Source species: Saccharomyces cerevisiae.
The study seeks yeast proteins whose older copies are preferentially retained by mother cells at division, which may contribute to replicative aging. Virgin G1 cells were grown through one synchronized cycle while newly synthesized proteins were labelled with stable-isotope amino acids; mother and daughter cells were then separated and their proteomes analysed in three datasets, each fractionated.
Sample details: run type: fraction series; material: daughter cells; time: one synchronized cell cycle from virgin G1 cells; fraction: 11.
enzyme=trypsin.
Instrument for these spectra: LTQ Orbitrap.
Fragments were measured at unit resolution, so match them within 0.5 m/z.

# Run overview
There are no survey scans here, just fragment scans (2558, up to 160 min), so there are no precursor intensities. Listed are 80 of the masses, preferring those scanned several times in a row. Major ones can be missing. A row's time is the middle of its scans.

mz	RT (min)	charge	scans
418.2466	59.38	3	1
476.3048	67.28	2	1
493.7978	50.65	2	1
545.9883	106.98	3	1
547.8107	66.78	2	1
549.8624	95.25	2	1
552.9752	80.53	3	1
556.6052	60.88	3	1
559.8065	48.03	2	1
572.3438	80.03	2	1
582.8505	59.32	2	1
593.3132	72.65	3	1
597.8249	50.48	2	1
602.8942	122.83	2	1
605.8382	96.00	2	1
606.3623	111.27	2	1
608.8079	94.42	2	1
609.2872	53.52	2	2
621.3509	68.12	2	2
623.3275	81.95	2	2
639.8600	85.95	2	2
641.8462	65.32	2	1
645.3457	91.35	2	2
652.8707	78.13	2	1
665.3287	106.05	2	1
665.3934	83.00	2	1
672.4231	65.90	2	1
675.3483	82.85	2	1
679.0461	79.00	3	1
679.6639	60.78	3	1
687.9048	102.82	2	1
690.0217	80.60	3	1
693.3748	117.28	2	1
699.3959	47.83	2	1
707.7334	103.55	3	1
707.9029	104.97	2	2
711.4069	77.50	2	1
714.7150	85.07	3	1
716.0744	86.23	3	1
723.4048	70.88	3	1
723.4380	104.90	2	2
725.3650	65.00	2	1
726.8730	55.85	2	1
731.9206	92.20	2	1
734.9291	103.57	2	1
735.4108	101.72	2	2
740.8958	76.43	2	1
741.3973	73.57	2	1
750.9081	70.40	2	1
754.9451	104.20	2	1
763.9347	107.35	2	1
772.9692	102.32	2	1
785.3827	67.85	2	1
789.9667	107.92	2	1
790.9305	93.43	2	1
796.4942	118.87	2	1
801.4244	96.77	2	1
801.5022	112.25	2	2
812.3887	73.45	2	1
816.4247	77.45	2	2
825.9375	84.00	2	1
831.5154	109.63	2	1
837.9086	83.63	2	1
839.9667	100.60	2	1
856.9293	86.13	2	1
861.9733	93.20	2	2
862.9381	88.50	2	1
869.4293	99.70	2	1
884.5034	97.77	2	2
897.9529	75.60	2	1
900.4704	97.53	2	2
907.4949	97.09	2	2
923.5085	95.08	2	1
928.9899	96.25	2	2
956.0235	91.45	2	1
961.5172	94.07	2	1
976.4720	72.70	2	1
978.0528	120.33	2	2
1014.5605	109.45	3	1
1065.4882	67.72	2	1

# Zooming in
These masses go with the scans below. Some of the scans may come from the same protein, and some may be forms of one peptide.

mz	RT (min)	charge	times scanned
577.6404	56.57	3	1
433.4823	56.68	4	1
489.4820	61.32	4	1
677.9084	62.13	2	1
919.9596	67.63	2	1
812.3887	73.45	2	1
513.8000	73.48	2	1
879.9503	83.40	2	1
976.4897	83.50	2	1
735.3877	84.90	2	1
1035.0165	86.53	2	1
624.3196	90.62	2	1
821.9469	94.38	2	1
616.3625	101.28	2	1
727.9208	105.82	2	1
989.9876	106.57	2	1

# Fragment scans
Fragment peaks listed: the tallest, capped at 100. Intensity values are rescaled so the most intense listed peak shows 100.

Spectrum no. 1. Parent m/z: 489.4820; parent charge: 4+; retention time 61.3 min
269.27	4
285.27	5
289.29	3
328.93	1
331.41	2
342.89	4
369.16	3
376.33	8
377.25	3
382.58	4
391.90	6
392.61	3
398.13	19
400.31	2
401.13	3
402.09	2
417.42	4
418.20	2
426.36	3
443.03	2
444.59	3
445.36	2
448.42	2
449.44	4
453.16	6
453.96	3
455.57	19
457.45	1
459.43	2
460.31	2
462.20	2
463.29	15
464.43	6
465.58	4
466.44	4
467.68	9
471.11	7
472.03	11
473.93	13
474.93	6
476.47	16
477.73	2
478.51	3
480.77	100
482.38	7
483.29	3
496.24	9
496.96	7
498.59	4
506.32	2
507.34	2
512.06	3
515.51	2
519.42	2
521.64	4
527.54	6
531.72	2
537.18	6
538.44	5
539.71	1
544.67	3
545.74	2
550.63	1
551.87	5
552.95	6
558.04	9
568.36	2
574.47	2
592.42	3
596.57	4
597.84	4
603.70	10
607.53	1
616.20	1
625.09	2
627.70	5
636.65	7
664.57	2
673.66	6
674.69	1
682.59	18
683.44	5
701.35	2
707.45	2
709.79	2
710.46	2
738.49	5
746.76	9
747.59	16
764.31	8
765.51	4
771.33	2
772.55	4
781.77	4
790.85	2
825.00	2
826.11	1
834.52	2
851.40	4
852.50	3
Fragment matches:
y3	289.29
y4	376.33
y5	463.29
y6	592.42
y8	764.31
y9	851.40
y16+++	558.04
b2	285.27
b4	537.18
b8++	496.24
b10+++	398.13
b12++	682.59
b12+++	455.57
b13++	746.76
y14+++ or y10-H2O++	473.93
y17+++ or b17+++	603.70
y5 isotope	464.43
y9 isotope	852.50
Matches:
1. FHDHFGIHLSGDESSAAK (confidence 0.99)
From: Carnitine O-acetyltransferase YAT2 (YAT2, P40017)

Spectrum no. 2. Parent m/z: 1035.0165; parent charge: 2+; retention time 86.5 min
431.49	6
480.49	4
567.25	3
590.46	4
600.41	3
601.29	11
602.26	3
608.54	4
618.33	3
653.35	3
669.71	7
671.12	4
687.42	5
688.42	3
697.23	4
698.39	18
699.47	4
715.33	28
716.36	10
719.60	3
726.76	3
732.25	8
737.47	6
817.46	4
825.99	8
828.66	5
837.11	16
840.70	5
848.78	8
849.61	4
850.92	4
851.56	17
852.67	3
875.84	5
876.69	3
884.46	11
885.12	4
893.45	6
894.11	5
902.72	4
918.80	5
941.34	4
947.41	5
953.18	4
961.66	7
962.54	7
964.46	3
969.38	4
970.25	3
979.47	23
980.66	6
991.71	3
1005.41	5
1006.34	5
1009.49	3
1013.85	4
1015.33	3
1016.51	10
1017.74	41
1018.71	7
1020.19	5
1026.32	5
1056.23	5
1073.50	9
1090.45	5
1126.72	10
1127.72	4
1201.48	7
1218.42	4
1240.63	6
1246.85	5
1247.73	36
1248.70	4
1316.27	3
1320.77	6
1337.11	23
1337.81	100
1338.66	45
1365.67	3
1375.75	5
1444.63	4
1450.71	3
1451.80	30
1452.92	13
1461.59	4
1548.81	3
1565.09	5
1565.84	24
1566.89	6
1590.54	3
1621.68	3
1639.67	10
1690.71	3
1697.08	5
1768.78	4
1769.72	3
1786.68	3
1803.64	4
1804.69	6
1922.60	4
Fragment matches:
y4	480.49
y5	608.54
y6	737.47
y7	851.56
y8	979.47
y9	1126.72
y10	1240.63
y11	1337.81
y12	1451.80
y13	1565.84
y14++	848.78
y15++	884.46
b6	618.33
b7	732.25
b10	1090.45
b13	1461.59
b15	1690.71
y8-H2O	961.66
y8-NH3	962.54
y11-NH3	1320.77
y13-NH3	1548.81
b6-H2O	600.41
b6-NH3	601.29
b7-NH3	715.33
b10-NH3	1073.50
b11-NH3	1201.48
b13-NH3	1444.63
b6-NH3 isotope	602.26
b7-NH3 isotope	716.36
y7 isotope	852.67
y8 isotope	980.66
y9 isotope	1127.72
y11 isotope	1338.66
y12 isotope	1452.92
y13 isotope	1566.89
Matches:
1. MGIAMNNPNFQNEQTILK[Label:13C(6)] (confidence 0.99)
From: Protein PAM1 (PAM1, P37304)

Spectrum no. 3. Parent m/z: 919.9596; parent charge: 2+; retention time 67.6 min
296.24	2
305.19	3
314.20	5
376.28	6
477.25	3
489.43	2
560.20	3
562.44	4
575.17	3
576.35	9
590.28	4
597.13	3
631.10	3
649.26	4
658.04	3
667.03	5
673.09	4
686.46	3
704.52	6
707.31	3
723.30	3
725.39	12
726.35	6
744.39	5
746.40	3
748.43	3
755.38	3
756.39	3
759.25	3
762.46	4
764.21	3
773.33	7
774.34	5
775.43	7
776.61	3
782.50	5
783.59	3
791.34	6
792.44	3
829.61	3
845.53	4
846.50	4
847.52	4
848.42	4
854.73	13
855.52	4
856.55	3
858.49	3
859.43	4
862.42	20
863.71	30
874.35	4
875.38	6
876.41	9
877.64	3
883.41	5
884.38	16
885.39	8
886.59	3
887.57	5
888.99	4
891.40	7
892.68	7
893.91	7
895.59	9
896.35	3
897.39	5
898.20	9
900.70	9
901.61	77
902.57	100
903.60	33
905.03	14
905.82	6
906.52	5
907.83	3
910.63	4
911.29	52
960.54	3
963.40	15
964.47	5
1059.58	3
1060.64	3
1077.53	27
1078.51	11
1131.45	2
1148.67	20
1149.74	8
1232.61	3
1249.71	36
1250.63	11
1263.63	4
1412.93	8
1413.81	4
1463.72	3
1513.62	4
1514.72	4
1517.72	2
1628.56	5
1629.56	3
Fragment matches:
y3	305.19
y4	376.28
y5	489.43
y6	576.35
y7	704.52
y8	775.43
y9	862.42
y10	963.40
y11	1077.53
y12	1148.67
y13	1249.71
y14	1412.93
y15	1513.62
y17++	863.71
b5	590.28
b7	762.46
b8	876.41
b12	1263.63
b14	1463.72
y7-H2O	686.46
y9-NH3	845.53
y11-H2O	1059.58
y13-NH3	1232.61
b7-H2O	744.39
b8-H2O	858.49
b8-NH3	859.43
b9-NH3	960.54
b15-NH3	1517.72
a5	562.44
a8	848.42
parent-H2O++	911.29
y8 isotope	776.61
y10 isotope	964.47
y11 isotope	1078.51
y12 isotope	1149.74
y13 isotope	1250.63
y14 isotope	1413.81
y15 isotope	1514.72
Matches:
1. IPDTYTANTSAQSIASAK (confidence 0.99)
From: Nucleoporin NUP60 (NUP60, P39705)

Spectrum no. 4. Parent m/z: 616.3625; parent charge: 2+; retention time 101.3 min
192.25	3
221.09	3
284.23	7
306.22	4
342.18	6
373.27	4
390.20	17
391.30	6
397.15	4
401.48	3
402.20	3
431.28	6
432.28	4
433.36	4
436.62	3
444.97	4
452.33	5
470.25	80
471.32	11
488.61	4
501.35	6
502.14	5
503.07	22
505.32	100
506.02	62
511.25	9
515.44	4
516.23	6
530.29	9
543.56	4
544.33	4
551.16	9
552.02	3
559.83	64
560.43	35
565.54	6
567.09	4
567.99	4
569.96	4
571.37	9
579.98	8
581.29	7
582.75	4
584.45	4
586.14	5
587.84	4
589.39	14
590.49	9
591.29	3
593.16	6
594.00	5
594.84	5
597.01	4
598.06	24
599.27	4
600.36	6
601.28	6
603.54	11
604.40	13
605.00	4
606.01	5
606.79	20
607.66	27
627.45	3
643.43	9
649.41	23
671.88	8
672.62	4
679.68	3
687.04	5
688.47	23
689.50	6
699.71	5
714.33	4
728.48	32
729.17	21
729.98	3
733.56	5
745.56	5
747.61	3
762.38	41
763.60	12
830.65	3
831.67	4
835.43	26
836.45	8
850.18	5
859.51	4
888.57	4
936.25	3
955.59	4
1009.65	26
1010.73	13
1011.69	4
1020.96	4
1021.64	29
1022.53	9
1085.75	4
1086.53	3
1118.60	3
Fragment matches:
y5	589.39
y6	688.47
y7	835.43
y8	1021.64
y8++	511.25
y9	1118.60
y9++	559.83
b3	397.15
b4	544.33
b5	643.43
y5-H2O	571.37
a4	516.23
parent-H2O++	607.66
y6 isotope	689.50
y7 isotope	836.45
y8 isotope	1022.53
Matches:
1. IPWFVLPPEK[Label:13C(6)] (confidence 0.98)
From: Nucleolar GTP-binding protein 2 (NOG2, P53742)

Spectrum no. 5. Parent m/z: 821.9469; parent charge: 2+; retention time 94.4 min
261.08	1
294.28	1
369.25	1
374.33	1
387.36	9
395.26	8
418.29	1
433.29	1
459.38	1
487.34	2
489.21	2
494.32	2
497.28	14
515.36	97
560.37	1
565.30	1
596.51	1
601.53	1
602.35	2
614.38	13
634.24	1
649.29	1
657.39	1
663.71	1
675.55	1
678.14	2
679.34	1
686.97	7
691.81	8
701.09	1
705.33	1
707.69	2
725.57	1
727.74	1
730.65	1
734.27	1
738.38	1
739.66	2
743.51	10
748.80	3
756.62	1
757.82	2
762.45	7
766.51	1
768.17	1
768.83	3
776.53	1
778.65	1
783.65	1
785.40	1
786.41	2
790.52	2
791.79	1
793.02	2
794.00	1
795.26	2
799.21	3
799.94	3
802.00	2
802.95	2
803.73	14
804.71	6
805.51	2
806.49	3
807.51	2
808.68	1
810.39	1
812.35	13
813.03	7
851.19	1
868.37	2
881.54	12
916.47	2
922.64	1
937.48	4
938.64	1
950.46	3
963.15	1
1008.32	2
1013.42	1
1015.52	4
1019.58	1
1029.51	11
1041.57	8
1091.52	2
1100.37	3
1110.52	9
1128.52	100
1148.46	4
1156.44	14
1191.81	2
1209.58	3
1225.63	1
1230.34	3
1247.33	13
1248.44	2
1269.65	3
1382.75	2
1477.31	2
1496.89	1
Fragment matches:
y5	515.36
y6	614.38
y9	881.54
y10	1041.57
y11	1156.44
y12	1269.65
y13++	691.81
b4	487.34
b5	602.35
b6	762.45
b9	1029.51
b10	1128.52
y5-H2O	497.28
b10-H2O	1110.52
parent-H2O++	813.03
Matches:
1. IFLIDC[Carbamidomethyl]PGIVPPSSK (confidence 0.99)
From: Nucleolar GTP-binding protein 2 (NOG2, P53742)

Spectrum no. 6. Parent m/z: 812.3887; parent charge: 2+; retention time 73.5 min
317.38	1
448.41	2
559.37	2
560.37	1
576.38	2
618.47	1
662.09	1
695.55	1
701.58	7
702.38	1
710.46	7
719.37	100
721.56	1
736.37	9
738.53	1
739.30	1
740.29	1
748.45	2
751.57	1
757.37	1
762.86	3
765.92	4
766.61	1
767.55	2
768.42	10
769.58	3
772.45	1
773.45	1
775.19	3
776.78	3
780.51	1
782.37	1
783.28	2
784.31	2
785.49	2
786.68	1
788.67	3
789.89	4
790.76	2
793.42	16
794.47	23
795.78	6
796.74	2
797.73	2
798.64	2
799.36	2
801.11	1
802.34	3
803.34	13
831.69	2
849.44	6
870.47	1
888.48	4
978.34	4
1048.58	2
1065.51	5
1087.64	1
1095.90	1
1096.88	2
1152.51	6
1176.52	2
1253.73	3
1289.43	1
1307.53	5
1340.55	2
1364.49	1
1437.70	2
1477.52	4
Fragment matches:
y6	736.37
y7	849.44
y8	978.34
y9	1065.51
y10	1152.51
y11	1253.73
y13++	719.37
y14++	762.86
b8	775.19
b9	888.48
b12	1307.53
b14	1477.52
y13-H2O++	710.46
parent-H2O++	803.34
Matches:
1. VSPSTSSELC[Carbamidomethyl]QMGLK (confidence 0.99)
From: U3 small nucleolar RNA-associated protein 20 (UTP20, P35194)

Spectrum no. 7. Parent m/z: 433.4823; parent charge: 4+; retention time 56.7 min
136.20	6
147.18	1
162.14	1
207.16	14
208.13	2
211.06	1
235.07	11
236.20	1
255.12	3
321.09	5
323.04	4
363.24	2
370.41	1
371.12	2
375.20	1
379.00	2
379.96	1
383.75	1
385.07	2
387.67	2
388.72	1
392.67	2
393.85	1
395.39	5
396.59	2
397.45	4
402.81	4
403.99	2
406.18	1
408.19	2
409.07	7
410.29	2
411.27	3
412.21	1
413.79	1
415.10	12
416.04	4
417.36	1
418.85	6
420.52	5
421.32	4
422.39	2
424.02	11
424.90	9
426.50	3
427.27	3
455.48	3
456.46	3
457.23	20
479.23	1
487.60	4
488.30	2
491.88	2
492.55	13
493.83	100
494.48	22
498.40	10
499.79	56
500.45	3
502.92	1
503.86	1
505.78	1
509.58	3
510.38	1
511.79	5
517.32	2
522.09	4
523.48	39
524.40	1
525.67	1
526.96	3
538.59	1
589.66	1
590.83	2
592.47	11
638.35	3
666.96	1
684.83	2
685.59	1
Fragment matches: no ion series assigned
Matches: no reliable match

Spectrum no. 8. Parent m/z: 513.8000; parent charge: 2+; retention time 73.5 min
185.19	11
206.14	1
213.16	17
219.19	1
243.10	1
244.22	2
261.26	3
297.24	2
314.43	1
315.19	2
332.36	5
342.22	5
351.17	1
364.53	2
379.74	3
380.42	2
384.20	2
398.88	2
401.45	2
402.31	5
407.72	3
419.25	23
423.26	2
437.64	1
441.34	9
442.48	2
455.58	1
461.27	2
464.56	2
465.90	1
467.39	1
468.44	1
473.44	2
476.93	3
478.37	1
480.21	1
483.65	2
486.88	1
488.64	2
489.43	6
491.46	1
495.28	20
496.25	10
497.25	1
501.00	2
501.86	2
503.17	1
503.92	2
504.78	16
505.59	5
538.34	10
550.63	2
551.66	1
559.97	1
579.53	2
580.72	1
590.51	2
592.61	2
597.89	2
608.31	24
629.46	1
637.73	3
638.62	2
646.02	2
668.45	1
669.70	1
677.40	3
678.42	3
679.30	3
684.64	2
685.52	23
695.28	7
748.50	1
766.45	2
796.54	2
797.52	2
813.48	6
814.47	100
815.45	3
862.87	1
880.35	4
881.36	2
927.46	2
Fragment matches:
y5	538.34
y6	685.52
y7	814.47
y7++	407.72
y8	927.46
b2	213.16
b3	342.22
b4	489.43
a2	185.19
a4	461.27
parent-H2O++	504.78
y7 isotope	815.45
Matches:
1. VIEFLSANK[Label:13C(6)] (confidence 0.95)
From: Heat shock protein 60, mitochondrial (HSP60, P19882)

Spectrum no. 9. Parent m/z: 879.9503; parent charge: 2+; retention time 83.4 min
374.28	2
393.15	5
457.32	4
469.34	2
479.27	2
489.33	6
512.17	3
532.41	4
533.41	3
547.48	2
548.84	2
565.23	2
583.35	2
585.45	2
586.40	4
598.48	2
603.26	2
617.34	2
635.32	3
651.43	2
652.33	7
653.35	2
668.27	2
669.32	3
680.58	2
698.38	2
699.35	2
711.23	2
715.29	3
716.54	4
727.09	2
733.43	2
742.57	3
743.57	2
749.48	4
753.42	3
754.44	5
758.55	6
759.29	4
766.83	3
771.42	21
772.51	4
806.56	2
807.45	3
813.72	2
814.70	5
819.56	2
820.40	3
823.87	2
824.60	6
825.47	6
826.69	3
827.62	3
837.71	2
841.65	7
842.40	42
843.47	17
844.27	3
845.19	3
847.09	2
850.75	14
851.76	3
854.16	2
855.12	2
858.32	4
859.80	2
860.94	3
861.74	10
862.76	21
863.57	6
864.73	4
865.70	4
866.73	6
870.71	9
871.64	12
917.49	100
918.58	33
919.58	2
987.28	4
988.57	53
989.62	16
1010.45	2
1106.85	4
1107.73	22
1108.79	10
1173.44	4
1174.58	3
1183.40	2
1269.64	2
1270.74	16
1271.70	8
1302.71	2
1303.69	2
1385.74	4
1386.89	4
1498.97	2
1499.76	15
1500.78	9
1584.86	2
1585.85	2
Fragment matches:
y3	457.32
y4	586.40
y5	749.48
y6	820.40
y7	917.49
y8	988.57
b6	771.42
b7	842.40
b10	1173.44
b11	1302.71
b6-H2O	753.42
b6-NH3	754.44
parent-H2O++	870.71
b6 isotope	772.51
b7 isotope	843.47
y7 isotope	918.58
y8 isotope	989.62
b10 isotope	1174.58
b11 isotope	1303.69
Matches:
1. MK[Label:13C(6)]NDYLAPAYEYLR[Label:13C(6)] (confidence 0.99)
From: Glucan 1,3-beta-glucosidase I/II (EXG1, P23776)

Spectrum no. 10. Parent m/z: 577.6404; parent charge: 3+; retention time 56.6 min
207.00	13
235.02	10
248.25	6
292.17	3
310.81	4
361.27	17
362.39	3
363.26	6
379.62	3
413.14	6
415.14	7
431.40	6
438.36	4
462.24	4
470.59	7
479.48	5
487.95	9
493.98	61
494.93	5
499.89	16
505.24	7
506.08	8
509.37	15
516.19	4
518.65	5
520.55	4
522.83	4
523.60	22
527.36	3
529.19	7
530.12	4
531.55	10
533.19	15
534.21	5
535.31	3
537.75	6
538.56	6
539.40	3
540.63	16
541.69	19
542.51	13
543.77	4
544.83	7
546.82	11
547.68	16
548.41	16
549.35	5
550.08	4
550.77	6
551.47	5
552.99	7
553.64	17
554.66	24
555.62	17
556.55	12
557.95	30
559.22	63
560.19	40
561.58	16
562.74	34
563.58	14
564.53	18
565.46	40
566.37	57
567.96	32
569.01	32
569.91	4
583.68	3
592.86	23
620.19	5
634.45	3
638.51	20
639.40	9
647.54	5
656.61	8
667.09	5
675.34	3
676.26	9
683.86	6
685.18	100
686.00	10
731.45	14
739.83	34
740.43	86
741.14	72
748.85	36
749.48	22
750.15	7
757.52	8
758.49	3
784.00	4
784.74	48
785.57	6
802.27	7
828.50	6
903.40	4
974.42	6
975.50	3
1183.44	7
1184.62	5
Fragment matches:
y5	620.19
y6	757.52
y9++	540.63
y9+++	361.27
b3	363.26
b8++	431.40
b9	974.42
b9++	487.95
y13-H2O++	749.48
y12++ or b12++	685.18
b9 isotope	975.50
Matches:
1. KSFNSSPILHEESKK (confidence 0.85)
From: Exodeoxyribonuclease 1 (EXO1, P39875)

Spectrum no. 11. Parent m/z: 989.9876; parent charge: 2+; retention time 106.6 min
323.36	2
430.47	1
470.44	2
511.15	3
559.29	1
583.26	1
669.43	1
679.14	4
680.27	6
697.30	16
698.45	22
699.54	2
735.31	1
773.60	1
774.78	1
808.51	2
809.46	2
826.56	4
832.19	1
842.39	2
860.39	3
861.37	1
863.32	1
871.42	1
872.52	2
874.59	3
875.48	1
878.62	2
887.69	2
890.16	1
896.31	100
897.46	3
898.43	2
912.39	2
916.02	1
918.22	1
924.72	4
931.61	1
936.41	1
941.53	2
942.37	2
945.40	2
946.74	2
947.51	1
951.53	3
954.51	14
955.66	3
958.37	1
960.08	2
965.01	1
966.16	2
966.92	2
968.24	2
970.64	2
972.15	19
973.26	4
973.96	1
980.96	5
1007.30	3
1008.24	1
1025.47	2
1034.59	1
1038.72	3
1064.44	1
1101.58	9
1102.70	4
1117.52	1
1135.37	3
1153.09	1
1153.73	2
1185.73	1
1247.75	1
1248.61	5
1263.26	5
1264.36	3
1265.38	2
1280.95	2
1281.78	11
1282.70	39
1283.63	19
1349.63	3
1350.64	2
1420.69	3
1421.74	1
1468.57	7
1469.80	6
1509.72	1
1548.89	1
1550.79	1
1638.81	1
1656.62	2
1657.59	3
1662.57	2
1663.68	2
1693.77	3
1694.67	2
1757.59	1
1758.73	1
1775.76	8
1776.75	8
Fragment matches:
y8	951.53
y9	1038.72
y11	1282.70
y12	1468.57
y14	1693.77
y15++	896.31
y16++	924.72
b5	511.15
b6	697.30
b12	1420.69
b15	1775.76
b6-H2O	679.14
b6-NH3	680.27
a10	1101.58
parent-H2O++	980.96
y11 isotope	1283.63
b12 isotope	1421.74
y14 isotope	1694.67
b15 isotope	1776.75
Matches:
1. MGPPQWPFSTQYELIGK (confidence 0.99)
From: Altered inheritance of mitochondria protein 46, mitochondrial (AIM46, P38885)

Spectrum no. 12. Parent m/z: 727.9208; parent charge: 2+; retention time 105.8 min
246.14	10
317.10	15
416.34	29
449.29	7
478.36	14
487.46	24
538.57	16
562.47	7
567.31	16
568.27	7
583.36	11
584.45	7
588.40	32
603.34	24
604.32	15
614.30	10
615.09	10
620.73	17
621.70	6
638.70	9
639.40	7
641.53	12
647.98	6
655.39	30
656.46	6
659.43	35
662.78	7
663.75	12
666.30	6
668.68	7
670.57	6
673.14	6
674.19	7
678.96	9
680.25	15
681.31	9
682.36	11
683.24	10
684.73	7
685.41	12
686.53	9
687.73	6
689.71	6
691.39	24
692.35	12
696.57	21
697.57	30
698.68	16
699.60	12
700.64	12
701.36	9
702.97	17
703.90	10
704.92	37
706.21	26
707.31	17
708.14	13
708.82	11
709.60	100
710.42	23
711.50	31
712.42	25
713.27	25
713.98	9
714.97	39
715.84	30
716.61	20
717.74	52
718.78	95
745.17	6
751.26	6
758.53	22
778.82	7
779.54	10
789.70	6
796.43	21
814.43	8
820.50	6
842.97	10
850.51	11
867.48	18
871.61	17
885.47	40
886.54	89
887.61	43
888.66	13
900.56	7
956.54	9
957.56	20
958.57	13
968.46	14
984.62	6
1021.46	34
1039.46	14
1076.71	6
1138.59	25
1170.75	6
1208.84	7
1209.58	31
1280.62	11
Fragment matches:
y2	246.14
y3	317.10
y4	416.34
y5	487.46
y6	588.40
y7	659.43
y8	758.53
y9	871.61
y10	984.62
y12	1170.75
b7	697.57
b8	796.43
b9	867.48
b10	968.46
b11	1039.46
b12	1138.59
b13	1209.58
b14	1280.62
b6-NH3	567.31
b8-NH3	779.54
b9-NH3	850.51
parent-H2O++	718.78
b6-NH3 isotope	568.27
b7 isotope	698.68
Matches:
1. ANVADILVATAVAAR (confidence 0.99)
From: ATP-dependent RNA helicase DBP1 (DBP1, P24784)

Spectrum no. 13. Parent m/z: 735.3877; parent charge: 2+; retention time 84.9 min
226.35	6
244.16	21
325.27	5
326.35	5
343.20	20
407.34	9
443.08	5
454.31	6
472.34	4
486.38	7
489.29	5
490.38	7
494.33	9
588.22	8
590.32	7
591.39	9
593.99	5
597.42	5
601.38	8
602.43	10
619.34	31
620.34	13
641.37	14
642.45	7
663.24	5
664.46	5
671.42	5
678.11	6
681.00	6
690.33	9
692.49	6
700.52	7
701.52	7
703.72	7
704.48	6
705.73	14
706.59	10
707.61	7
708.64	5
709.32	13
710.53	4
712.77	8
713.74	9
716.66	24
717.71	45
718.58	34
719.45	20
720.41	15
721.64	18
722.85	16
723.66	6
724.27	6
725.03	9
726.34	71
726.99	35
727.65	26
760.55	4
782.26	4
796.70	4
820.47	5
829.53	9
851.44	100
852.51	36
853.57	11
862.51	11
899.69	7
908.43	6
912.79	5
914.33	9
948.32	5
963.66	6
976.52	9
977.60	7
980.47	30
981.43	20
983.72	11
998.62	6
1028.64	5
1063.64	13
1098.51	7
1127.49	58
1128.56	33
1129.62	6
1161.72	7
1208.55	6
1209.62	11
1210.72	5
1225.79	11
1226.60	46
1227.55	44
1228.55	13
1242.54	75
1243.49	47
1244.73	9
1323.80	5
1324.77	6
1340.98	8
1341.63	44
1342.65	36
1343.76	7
Fragment matches:
y2	244.16
y3	407.34
y4	494.33
y5	641.37
y7	851.44
y8	980.47
y9	1127.49
y10	1242.54
y11	1341.63
y11++	671.42
b3	343.20
b4	490.38
b5	619.34
b7	829.53
b8	976.52
b9	1063.64
b10	1226.60
b3-H2O	325.27
b4-H2O	472.34
b5-H2O	601.38
b10-H2O	1208.55
b10-NH3	1209.62
a5	591.39
parent-H2O++	726.34
b5 isotope	620.34
y5 isotope	642.45
y7 isotope	852.51
b8 isotope	977.60
y8 isotope	981.43
y9 isotope	1128.56
b10-NH3 isotope	1210.72
b10 isotope	1227.55
y10 isotope	1243.49
y11 isotope	1342.65
Matches:
1. KVDFEPIFSYPK (confidence 0.99)
From: NAD-capped RNA hydrolase NPY1 (NPY1, P53164)

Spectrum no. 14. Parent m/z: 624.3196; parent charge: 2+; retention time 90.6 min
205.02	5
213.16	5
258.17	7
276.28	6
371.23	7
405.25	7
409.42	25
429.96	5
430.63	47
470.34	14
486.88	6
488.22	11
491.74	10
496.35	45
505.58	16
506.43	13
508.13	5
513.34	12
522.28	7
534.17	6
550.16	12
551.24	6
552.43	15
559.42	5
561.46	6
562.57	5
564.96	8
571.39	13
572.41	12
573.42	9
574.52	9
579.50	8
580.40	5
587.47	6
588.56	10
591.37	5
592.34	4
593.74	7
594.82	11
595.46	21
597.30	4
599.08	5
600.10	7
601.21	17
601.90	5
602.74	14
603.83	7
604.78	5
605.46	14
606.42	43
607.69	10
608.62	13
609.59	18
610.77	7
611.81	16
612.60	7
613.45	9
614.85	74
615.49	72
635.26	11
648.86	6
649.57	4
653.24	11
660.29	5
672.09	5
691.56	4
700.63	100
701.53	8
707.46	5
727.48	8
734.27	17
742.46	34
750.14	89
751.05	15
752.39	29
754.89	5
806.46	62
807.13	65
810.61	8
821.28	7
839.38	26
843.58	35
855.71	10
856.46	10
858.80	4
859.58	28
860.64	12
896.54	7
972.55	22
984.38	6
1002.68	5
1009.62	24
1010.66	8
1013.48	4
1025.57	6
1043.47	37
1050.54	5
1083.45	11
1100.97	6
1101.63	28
Fragment matches:
y3	409.42
y4	496.35
y5	595.46
y6	742.46
y7	843.58
y8	972.55
y9	1043.47
b2	205.02
b3	276.28
b4	405.25
b6	653.24
b7	752.39
b8	839.38
b9	1002.68
b10	1101.63
y9-H2O	1025.57
b3-H2O	258.17
b5-H2O	488.22
b6-H2O	635.26
b7-H2O	734.27
b10-H2O	1083.45
parent-H2O++	614.85
Matches:
1. GFAETFVSYVK (confidence 0.99)
From: Polyphosphatidylinositol phosphatase INP53 (INP53, Q12271)

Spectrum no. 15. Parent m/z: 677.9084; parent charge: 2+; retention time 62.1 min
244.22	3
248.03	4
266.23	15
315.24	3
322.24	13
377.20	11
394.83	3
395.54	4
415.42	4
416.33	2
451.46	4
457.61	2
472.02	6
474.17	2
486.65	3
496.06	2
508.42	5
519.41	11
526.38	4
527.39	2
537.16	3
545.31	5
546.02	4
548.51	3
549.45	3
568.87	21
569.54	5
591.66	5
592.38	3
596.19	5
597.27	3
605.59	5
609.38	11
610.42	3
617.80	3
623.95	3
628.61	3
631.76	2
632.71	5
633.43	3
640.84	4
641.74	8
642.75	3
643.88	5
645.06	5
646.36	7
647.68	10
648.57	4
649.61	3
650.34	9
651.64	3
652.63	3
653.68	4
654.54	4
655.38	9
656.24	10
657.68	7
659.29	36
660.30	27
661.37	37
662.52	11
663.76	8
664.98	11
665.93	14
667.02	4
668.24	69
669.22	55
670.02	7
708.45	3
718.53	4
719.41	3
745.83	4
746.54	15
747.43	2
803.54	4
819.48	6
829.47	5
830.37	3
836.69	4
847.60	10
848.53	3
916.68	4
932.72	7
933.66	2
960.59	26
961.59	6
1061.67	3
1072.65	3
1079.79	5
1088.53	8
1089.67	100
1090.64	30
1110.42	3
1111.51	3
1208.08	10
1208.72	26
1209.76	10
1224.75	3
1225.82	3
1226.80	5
Fragment matches:
y2	266.23
y4	508.42
y5	609.38
y6	708.45
y7	836.69
b4	519.41
b6	746.54
b7	847.60
b8	960.59
b9	1089.67
y10-NH3	1224.75
b7-H2O	829.47
b9-NH3	1072.65
a6	718.53
y5 isotope	610.42
b6 isotope	747.43
b7-H2O isotope	830.37
b7 isotope	848.53
b8 isotope	961.59
b9 isotope	1090.64
Matches:
1. LR[Label:13C(6)]NEQVTIELK[Label:13C(6)] (confidence 0.99)
From: Small nuclear ribonucleoprotein Sm D1 (SMD1, Q02260)

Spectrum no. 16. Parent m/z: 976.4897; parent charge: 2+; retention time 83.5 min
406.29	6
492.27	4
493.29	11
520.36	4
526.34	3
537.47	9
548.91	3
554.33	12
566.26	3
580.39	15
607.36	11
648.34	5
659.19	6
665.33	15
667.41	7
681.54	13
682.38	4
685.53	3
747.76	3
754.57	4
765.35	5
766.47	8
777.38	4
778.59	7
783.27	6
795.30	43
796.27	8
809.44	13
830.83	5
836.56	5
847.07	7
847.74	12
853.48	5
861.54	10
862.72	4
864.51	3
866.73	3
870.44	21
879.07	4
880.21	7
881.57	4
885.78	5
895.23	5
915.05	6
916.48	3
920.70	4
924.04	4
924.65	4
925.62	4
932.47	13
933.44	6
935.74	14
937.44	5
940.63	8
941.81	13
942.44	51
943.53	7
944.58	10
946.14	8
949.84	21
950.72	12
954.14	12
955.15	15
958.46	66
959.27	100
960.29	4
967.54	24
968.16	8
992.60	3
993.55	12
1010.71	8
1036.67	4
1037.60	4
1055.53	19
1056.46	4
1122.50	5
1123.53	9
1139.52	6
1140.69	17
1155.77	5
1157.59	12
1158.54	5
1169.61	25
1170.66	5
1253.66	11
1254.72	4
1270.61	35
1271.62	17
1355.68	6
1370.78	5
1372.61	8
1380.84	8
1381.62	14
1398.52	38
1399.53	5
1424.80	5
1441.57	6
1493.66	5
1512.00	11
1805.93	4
Fragment matches:
y4	406.29
y5	493.29
y6	580.39
y7	681.54
y8	795.30
y9	942.44
y10	1055.53
y11	1169.61
y12	1270.61
y13	1398.52
y14	1512.00
y16++	870.44
b5	554.33
b7	783.27
b9	1010.71
b10	1157.59
b12	1372.61
b17	1805.93
y8-H2O	777.38
y10-H2O	1037.60
y13-NH3	1381.62
y14-H2O	1493.66
y16-H2O++	861.54
b5-NH3	537.47
b6-NH3	665.33
b7-H2O	765.35
b7-NH3	766.47
b9-H2O	992.60
b9-NH3	993.55
b10-H2O	1139.52
b10-NH3	1140.69
b12-NH3	1355.68
a5	526.34
b11-H2O or y12-NH3	1253.66
parent-H2O++	967.54
y8 isotope	796.27
y9 isotope	943.53
y10 isotope	1056.46
b10 isotope	1158.54
y11 isotope	1170.66
y13 isotope	1399.53
Matches:
1. VLNNLQTNLFNTSSGSDK (confidence 0.99)
From: Phosphatidylinositol 4-kinase PIK1 (PIK1, P39104)

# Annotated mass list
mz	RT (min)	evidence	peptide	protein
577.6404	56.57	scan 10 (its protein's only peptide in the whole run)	KSFNSSPILHEESKK	EXO1 (rests on one peptide)
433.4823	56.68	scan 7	unknown	-
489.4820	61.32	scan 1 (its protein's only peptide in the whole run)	FHDHFGIHLSGDESSAAK	YAT2 (rests on one peptide)
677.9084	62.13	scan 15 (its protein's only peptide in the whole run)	LR[Label:13C(6)]NEQVTIELK[Label:13C(6)]	SMD1 (rests on one peptide)
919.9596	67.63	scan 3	IPDTYTANTSAQSIASAK	NUP60
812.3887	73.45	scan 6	VSPSTSSELC[Carbamidomethyl]QMGLK	UTP20
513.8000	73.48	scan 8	VIEFLSANK[Label:13C(6)]	HSP60
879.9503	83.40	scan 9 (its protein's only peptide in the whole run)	MK[Label:13C(6)]NDYLAPAYEYLR[Label:13C(6)]	EXG1 (rests on one peptide)
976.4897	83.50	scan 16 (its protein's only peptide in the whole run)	VLNNLQTNLFNTSSGSDK	PIK1 (rests on one peptide)
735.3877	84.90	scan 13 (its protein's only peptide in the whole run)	KVDFEPIFSYPK	NPY1 (rests on one peptide)
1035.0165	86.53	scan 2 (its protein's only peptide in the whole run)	MGIAMNNPNFQNEQTILK[Label:13C(6)]	PAM1 (rests on one peptide)
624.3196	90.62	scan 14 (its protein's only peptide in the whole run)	GFAETFVSYVK	INP53 (rests on one peptide)
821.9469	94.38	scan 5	IFLIDC[Carbamidomethyl]PGIVPPSSK	NOG2
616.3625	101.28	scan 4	IPWFVLPPEK[Label:13C(6)]	NOG2
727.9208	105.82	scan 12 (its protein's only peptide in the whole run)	ANVADILVATAVAAR	DBP1 (rests on one peptide)
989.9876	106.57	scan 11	MGPPQWPFSTQYELIGK	AIM46

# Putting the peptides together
- Scans 4 and 5: 2 peptides of Nucleolar GTP-binding protein 2 (NOG2, P53742). These scans cover residues 362-376 and 462-471 of its 486 residues.